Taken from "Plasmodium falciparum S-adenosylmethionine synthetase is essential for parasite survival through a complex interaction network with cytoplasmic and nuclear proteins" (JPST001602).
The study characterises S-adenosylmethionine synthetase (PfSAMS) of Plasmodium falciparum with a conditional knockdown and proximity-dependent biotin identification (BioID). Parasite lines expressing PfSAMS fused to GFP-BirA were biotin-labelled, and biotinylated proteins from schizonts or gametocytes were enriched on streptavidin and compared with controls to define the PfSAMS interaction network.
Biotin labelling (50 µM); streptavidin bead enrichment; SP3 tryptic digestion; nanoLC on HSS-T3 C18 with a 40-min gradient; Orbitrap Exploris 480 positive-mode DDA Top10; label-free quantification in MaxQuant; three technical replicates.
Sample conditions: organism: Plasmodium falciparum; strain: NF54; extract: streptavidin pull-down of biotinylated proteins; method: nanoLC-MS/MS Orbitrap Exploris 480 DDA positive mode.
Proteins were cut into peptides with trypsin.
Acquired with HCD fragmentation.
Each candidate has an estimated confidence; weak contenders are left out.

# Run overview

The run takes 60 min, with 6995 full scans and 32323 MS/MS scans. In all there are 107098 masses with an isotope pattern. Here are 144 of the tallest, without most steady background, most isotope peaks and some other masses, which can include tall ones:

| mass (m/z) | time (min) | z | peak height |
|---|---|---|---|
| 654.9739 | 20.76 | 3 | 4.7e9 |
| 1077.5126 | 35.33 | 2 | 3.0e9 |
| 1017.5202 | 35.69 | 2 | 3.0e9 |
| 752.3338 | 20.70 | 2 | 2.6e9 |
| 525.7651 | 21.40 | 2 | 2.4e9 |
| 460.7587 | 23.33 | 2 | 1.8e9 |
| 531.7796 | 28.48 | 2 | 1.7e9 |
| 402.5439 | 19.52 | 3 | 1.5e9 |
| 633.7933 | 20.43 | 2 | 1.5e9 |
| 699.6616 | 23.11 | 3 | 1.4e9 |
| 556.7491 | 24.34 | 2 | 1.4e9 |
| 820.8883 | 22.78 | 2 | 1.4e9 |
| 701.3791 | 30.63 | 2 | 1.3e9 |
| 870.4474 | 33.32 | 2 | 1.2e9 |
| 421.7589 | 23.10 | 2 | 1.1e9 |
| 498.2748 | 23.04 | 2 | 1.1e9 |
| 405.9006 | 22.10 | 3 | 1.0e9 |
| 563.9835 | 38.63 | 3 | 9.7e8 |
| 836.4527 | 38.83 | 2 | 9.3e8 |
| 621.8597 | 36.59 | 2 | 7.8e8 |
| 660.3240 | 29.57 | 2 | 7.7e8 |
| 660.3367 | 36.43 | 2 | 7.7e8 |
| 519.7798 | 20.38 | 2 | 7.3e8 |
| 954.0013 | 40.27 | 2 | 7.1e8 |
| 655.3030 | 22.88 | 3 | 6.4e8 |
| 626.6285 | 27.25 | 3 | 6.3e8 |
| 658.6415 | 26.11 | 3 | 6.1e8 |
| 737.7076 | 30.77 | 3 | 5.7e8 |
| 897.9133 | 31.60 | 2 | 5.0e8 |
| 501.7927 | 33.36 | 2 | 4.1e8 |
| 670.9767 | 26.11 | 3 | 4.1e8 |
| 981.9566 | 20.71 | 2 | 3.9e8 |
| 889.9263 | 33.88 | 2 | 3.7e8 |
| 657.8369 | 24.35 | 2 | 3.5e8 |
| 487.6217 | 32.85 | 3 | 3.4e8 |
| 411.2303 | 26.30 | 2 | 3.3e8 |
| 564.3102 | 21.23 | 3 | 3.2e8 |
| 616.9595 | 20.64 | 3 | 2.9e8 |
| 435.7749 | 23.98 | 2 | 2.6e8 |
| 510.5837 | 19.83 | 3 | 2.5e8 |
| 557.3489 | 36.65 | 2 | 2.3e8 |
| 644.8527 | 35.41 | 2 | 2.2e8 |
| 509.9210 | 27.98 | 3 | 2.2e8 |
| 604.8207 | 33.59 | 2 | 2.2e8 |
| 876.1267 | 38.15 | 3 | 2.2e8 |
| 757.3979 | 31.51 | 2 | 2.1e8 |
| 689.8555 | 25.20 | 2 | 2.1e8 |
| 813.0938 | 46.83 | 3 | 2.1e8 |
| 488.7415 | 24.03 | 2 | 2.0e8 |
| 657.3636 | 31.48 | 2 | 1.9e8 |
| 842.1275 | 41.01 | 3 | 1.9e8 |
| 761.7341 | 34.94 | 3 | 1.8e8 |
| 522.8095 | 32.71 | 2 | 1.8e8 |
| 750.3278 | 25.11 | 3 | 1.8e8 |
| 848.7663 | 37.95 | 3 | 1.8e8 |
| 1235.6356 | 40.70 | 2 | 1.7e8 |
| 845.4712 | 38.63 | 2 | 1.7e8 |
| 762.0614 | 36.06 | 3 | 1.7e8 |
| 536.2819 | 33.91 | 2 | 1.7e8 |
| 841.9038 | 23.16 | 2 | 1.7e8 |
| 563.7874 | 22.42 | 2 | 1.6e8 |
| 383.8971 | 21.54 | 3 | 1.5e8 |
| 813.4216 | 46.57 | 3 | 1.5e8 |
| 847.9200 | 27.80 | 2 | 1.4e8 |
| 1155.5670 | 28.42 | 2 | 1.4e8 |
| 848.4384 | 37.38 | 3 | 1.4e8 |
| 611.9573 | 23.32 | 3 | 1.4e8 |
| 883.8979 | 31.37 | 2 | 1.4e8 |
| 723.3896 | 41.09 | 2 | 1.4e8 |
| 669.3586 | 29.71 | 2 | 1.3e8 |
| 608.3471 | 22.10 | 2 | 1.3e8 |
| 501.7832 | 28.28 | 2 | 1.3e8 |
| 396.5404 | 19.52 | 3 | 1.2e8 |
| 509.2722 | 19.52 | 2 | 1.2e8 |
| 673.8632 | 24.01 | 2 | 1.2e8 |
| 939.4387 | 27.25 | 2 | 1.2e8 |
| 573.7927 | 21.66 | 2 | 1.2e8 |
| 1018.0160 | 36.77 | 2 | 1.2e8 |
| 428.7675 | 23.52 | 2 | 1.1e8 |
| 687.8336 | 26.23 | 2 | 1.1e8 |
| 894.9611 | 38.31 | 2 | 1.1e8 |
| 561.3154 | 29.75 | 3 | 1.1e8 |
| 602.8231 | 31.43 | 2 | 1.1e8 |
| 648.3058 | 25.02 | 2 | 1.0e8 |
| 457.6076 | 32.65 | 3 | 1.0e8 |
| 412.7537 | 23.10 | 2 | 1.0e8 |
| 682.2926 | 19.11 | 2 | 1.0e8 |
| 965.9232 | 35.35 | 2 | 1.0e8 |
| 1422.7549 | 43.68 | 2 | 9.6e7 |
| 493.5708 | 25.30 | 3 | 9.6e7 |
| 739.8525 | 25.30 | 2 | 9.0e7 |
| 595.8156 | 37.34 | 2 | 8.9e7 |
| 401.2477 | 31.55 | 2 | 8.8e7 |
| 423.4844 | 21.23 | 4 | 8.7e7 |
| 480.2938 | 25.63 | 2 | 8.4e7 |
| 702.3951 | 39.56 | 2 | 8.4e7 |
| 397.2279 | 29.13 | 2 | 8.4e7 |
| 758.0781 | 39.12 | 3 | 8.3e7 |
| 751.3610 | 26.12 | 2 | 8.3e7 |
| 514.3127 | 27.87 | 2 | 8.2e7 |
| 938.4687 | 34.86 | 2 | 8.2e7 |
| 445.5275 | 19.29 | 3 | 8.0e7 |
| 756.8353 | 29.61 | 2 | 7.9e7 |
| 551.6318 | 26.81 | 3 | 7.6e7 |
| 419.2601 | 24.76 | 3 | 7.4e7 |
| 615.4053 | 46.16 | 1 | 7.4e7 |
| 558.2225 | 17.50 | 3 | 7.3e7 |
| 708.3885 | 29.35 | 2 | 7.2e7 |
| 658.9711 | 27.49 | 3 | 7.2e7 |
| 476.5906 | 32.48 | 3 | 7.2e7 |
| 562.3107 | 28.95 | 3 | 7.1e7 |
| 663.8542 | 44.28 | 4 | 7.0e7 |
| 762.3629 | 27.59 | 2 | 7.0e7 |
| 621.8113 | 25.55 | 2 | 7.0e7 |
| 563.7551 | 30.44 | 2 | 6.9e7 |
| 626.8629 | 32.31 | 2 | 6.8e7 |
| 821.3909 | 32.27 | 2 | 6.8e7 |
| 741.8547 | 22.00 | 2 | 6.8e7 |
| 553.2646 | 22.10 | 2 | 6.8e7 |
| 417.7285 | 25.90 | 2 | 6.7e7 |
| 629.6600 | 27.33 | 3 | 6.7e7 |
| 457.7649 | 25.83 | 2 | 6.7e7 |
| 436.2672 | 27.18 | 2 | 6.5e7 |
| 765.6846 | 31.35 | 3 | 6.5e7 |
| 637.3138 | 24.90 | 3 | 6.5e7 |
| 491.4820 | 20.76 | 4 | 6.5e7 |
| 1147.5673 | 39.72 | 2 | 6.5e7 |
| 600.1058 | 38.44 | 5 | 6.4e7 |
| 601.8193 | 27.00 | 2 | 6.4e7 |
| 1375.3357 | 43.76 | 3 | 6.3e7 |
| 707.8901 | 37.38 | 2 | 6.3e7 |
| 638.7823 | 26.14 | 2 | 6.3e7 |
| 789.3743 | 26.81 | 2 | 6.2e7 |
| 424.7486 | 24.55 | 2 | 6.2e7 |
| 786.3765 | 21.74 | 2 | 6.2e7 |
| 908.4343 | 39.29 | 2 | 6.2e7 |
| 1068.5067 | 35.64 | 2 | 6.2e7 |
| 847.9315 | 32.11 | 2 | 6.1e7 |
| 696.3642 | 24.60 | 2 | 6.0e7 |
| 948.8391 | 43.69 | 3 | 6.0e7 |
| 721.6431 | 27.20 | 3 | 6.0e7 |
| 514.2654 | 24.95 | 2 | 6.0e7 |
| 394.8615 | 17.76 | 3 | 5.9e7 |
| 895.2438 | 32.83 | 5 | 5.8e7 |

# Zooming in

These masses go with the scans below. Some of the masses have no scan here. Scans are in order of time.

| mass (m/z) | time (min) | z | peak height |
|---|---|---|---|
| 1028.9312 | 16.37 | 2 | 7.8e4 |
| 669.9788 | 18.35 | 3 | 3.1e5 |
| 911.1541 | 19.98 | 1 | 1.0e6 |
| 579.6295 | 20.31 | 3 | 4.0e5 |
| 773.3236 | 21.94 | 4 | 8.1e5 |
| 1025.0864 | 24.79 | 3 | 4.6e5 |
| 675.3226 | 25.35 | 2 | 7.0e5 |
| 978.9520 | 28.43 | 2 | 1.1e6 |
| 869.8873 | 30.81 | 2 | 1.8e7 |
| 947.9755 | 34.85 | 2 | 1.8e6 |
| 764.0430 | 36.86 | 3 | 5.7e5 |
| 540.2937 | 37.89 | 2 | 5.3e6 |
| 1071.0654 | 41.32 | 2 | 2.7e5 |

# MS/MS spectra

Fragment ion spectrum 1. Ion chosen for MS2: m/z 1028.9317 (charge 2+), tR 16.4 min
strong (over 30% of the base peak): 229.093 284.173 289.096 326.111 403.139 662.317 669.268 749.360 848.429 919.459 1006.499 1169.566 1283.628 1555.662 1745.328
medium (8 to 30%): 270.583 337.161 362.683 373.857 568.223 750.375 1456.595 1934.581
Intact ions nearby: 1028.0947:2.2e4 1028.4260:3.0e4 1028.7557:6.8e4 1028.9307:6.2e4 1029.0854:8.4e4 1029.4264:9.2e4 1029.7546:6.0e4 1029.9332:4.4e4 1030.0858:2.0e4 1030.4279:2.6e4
Labelled peaks:
  568.223 y4
  669.268 y5 +T
  1555.662 y13
  289.096 b2 +C(+57.02)Q
  403.139 b3 +N
Putative peptide: C(+57.02)QNVTNNNESNITC(+57.02)C(+57.02)TK
P(correct): 0.90

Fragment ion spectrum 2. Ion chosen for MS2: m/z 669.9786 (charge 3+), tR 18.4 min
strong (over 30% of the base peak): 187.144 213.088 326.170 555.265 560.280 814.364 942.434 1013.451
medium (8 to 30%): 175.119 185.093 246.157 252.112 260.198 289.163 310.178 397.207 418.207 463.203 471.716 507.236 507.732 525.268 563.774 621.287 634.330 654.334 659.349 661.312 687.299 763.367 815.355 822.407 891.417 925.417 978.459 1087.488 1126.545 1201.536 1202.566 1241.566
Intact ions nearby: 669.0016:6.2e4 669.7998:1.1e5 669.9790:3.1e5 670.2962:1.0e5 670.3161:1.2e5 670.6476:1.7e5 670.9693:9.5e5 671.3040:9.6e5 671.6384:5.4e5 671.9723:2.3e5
Labelled peaks:
  260.198 y2 +LK
  634.330 y5 +NME
  763.367 y6 +E
  978.459 y8 +SQ
  1013.451 b9-NH3
  187.144 a2
Putative peptide: TIKEEGNEESQENMELK
P(correct): 0.90

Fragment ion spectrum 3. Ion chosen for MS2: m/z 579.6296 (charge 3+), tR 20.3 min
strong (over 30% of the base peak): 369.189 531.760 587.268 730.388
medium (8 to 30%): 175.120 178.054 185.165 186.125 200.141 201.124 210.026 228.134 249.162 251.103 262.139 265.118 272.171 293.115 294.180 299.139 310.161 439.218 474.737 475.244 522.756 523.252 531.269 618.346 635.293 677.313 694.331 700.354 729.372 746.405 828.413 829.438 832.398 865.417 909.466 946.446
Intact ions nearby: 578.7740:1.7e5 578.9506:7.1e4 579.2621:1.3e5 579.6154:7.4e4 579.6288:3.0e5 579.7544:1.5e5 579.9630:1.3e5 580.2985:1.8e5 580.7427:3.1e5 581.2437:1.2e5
Labelled peaks:
  618.346 y5
  746.405 y6 +Q
  909.466 y7 +Y
  200.141 b2 +KA
  587.268 b5 +EEE
  700.354 b6 +L
  828.413 b7 +Q
  729.372 y6-NH3
Putative peptide: KAEEELQYQTEQIK
P(correct): 0.90

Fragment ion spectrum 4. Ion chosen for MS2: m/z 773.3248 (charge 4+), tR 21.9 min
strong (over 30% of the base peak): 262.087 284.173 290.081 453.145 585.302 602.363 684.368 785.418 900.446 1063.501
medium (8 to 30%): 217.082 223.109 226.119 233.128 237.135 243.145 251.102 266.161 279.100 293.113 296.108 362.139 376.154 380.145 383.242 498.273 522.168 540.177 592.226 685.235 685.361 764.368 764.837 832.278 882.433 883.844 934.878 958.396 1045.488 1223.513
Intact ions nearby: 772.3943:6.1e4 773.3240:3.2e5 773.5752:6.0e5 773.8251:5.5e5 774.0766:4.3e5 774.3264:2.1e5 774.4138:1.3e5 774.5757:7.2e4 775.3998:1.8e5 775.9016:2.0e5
Labelled peaks:
  284.173 y2 +HK
  383.242 y3 +V
  498.273 y4 +D
  585.302 y5 +S
  684.368 y6 +V
  785.418 y7 +T
  900.446 y8 +D
  1063.501 y9 +Y
  1223.513 y10 +C(+57.02)
  958.396 y16²⁺
  290.081 b2 +C(+57.02)E
  453.145 b3 +Y
  540.177 b4 +S
  832.278 b6 +YE
  883.844 b14²⁺
  266.161 y2-H2O
  882.433 y8-H2O
  1045.488 y9-H2O
  522.168 b4-H2O
  685.235 b5-H2O
  262.087 a2
  217.082 int. DT
  223.109 int. YS-CO
  237.135 int. VH
  243.145 int. NK
  251.102 int. YS
  279.100 int. YD
  293.113 int. EY
  376.154 int. PYD
  380.145 int. EYS
  592.226 int. PYDTD
Putative peptide: C(+57.02)EYSYETNKPYDTDTC(+57.02)YDTVSDVHK
P(correct): 0.99

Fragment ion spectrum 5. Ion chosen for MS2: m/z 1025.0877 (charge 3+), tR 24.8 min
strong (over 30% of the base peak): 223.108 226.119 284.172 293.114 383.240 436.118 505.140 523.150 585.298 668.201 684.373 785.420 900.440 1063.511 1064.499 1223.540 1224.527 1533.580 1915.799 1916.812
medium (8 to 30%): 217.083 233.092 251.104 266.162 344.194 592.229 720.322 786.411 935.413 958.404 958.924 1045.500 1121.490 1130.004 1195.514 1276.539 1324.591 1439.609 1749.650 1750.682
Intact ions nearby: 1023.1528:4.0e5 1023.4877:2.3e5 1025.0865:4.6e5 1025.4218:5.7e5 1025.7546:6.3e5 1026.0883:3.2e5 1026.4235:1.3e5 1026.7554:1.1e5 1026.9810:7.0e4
Compared with scan 4, the neutral mass is about 17.03 Da lighter. The peaks in common include that scan's y3, y5, y6, y7, y8, y9, y10 and y16²⁺. Moved by the same mass: scan 4's b3 to 436.118, b4 to 523.150.
Labelled peaks:
  284.172 y2 +HK
  383.240 y3 +V
  585.298 y5 +SD
  684.373 y6 +V
  785.420 y7 +T
  900.440 y8 +D
  1063.511 y9 +Y
  1223.540 y10 +C(+57.02)
  1324.591 y11 +T
  1439.609 y12 +D
  1915.799 y16
  958.404 y16²⁺
  1130.004 y19²⁺ +TNK
  436.118 b3 +C(+39.99)EY
  523.150 b4 +S
  1533.580 b12
  1749.650 b14 +TD
  266.162 y2-H2O
  1045.500 y9-H2O
  1121.490 y19-NH3²⁺
  505.140 b4-H2O
  668.201 b5-H2O
  217.083 int. DT
  223.108 int. YS-CO
  233.092 int. YS-H2O
  251.104 int. YS
  293.114 int. EY
  344.194 int. TNK
  592.229 int. PYDTD
  1916.812 y16 iso1
Putative peptide: C(+39.99)EYSYETNKPYDTDTC(+57.02)YDTVSDVHK
P(correct): 0.70
Lower-ranked matches: something unlisted, 0.30

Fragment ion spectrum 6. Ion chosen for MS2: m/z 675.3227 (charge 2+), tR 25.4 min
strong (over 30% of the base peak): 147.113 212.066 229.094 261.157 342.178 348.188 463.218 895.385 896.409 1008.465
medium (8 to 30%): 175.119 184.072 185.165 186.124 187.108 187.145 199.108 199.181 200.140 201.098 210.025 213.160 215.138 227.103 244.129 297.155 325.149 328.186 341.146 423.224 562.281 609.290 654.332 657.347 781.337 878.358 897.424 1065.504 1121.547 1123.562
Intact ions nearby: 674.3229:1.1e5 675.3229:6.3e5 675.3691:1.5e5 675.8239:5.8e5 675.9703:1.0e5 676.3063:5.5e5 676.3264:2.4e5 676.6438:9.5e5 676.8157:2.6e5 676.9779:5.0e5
Labelled peaks:
  147.113 y1 +K
  423.224 y3 +FE
  609.290 y5 +AD
  781.337 y7 +GD
  895.385 y8 +N
  1008.465 y9 +L
  1121.547 y10 +I
  229.094 b2 +NN
  342.178 b3 +I
  878.358 y8-NH3
  212.066 b2-NH3
  325.149 b3-NH3
  201.098 a2
Putative peptide: NNILNGDADFEK
P(correct): 0.99

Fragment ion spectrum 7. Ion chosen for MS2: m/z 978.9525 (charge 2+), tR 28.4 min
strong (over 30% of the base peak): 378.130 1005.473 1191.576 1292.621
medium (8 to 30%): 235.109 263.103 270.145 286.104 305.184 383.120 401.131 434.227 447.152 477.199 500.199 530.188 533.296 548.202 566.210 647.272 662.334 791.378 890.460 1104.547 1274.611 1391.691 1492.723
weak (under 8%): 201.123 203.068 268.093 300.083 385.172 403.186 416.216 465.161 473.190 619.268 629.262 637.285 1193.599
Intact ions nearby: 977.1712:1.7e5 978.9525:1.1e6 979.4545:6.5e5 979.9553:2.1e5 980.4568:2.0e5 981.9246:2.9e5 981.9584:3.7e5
Labelled peaks:
  305.184 y3 +SAK
  434.227 y4 +E
  533.296 y5 +V
  662.334 y6 +E
  791.378 y7 +E
  890.460 y8 +V
  1005.473 y9 +D
  1104.547 y10 +V
  1191.576 y11 +S
  1292.621 y12 +T
  1391.691 y13 +V
  1492.723 y14 +T
  263.103 b2 +FD
  378.130 b3 +D
  465.161 b4 +S
  566.210 b5 +T
  201.123 y2-NH3
  416.216 y4-H2O
  1274.611 y12-H2O
  447.152 b4-H2O
  548.202 b5-H2O
  647.272 b6-H2O
  235.109 a2
  203.068 int. DS
  403.186 int. DSTV
  473.190 int. DVEE
Putative peptide: FDDSTVTSVDVEEVESAK
P(correct): 0.99

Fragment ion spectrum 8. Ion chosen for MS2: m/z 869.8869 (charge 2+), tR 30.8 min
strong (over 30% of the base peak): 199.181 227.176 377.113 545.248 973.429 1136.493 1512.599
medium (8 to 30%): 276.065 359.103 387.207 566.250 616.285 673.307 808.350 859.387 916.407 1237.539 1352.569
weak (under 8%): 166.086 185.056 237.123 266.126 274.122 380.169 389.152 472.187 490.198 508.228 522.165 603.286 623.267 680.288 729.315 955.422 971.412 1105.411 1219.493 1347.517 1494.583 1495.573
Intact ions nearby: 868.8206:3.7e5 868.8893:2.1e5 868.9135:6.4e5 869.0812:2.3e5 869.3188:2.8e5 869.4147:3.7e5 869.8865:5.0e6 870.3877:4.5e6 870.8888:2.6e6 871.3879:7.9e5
Labelled peaks:
  166.086 y1 +F
  237.123 y2 +A
  545.248 y6
  616.285 y7 +A
  673.307 y8 +G
  859.387 y9 +W
  916.407 y10 +G
  973.429 y11 +G
  1136.493 y12 +Y
  1237.539 y13 +T
  1352.569 y14 +D
  1512.599 y15 +C(+57.02)
  227.176 b2 +II
  387.207 b3 +C(+57.02)
  603.286 b5 +DT
  1494.583 y15-H2O
  199.181 a2
  266.126 int. GAH
  274.122 int. IC(+57.02)
  276.065 int. C(+57.02)D
  359.103 int. C(+57.02)DT-H2O
  377.113 int. C(+57.02)DT
  389.152 int. IC(+57.02)D
  490.198 int. IC(+57.02)DT
Putative peptide: IIC(+57.02)DTYGGWGAHGGGAF
P(correct): 0.99

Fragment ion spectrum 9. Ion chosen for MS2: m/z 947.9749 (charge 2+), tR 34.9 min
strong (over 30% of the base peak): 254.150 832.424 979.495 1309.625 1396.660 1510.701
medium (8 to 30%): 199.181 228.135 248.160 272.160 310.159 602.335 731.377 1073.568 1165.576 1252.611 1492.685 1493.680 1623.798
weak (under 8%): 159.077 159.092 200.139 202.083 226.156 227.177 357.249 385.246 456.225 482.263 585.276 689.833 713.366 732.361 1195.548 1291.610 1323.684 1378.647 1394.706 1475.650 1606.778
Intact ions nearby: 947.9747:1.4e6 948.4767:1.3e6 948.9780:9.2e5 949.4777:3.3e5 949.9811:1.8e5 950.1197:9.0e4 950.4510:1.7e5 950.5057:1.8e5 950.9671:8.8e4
Labelled peaks:
  248.160 y2 +TK
  602.335 y3 +K(+226.08)
  731.377 y4 +E
  832.424 y5 +T
  979.495 y6 +F
  1165.576 y7 +W
  1252.611 y8 +S
  1309.625 y9 +G
  1396.660 y10 +S
  1510.701 y11 +N
  1623.798 y12 +I
  159.077 b2 +GT
  272.160 b3 +I
  385.246 b4 +I
  713.366 y4-H2O
  1291.610 y9-H2O
  1378.647 y10-H2O
  689.833 y10-H2O²⁺
  1492.685 y11-H2O
  1493.680 y11-NH3
  254.150 b3-H2O
  482.263 b5-NH3
  357.249 a4
  199.181 int. II-CO
  200.139 int. IN-CO
  202.083 int. NS
  227.177 int. II
  228.135 int. IN
  456.225 int. K(+226.08)T
  585.276 int. TEK(+226.08)
  159.092 imm W
Putative peptide: GTIINSGSWFTEK(+226.08)TK
P(correct): 0.90

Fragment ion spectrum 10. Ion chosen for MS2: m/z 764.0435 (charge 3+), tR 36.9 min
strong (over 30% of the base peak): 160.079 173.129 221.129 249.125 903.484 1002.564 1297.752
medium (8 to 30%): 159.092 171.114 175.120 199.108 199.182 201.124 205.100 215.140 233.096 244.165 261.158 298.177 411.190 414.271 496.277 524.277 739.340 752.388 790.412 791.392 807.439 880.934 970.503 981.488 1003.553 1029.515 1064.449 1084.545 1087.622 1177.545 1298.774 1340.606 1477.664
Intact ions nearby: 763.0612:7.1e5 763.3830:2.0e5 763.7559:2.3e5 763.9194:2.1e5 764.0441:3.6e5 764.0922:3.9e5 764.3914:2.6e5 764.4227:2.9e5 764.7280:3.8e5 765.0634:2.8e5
Labelled peaks:
  1064.449 y8
  1177.545 y9 +L
  1340.606 y10 +Y
  1477.664 y11 +H
  739.340 y11²⁺
  880.934 y14²⁺ +IAV
  1029.515 y17²⁺ +PTV
  233.096 b2 +MT
  205.100 a2
  159.092 imm W
Putative peptide: MTPTVIAVHYLDETEQWEK
P(correct): 0.90

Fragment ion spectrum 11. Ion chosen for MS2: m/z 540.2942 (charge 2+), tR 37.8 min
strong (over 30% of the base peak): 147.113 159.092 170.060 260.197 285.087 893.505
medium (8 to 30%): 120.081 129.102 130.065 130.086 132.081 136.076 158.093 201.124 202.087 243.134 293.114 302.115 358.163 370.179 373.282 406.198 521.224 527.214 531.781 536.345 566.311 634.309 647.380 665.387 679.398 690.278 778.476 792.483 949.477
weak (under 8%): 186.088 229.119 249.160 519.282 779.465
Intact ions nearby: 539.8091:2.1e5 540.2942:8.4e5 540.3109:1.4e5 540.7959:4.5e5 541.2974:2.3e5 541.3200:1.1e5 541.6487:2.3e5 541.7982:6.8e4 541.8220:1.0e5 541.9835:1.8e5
Labelled peaks:
  147.113 y1 +K
  260.197 y2 +L
  373.282 y3 +I
  536.345 y4 +Y
  665.387 y5 +E
  778.476 y6 +I
  893.505 y7 +D
  302.115 b2 +WD
  129.102 y1-H2O
  130.086 y1-NH3
  647.380 y5-H2O
  531.781 prec-NH3²⁺
  201.124 int. DI-CO
  229.119 int. DI
  243.134 int. IE
  293.114 int. EY
  358.163 int. DIE
  406.198 int. IEY
  519.282 int. IEYI
  521.224 int. DIEY
  136.076 imm Y
  159.092 imm W
Putative peptide: WDIEYILK
P(correct): 0.99

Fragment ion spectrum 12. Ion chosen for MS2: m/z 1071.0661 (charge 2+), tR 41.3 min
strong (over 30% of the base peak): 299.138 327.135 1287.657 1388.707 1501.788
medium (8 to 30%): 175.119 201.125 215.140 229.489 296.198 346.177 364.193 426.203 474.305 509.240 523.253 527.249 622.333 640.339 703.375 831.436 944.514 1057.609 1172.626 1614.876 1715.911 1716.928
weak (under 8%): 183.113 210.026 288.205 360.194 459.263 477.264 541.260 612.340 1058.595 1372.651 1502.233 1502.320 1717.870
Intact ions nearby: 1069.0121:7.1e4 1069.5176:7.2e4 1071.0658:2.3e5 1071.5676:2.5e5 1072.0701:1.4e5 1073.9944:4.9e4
Labelled peaks:
  175.119 y1 +R
  288.205 y2 +I
  474.305 y4 +SV
  703.375 y6 +ND
  831.436 y7 +Q
  944.514 y8 +I
  1057.609 y9 +L
  1172.626 y10 +D
  1287.657 y11 +D
  1388.707 y12 +T
  1501.788 y13 +I
  1614.876 y14 +L
  1715.911 y15 +T
  327.135 b2 +YY
  426.203 b3 +V
  527.249 b4 +T
  640.339 b5 +L
  509.240 b4-H2O
  622.333 b5-H2O
  299.138 a2
  612.340 a5
  183.113 int. VT-H2O
  201.125 int. VT
  215.140 int. TL
  1716.928 y15 iso1
Putative peptide: YYVTLITDDLIQNDSVIR
P(correct): 0.99

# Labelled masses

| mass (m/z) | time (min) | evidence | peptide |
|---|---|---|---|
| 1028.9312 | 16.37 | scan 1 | C(+57.02)QNVTNNNESNITC(+57.02)C(+57.02)TK |
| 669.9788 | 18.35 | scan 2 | TIKEEGNEESQENMELK |
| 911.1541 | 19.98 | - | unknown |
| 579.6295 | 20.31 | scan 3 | KAEEELQYQTEQIK |
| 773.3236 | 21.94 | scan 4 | C(+57.02)EYSYETNKPYDTDTC(+57.02)YDTVSDVHK |
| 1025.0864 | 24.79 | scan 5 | C(+39.99)EYSYETNKPYDTDTC(+57.02)YDTVSDVHK (uncertain) |
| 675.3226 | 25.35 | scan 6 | NNILNGDADFEK |
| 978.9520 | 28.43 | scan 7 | FDDSTVTSVDVEEVESAK |
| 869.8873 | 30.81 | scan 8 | IIC(+57.02)DTYGGWGAHGGGAF |
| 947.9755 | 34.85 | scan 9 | GTIINSGSWFTEK(+226.08)TK |
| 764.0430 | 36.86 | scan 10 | MTPTVIAVHYLDETEQWEK |
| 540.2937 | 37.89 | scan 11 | WDIEYILK |
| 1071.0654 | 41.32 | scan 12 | YYVTLITDDLIQNDSVIR |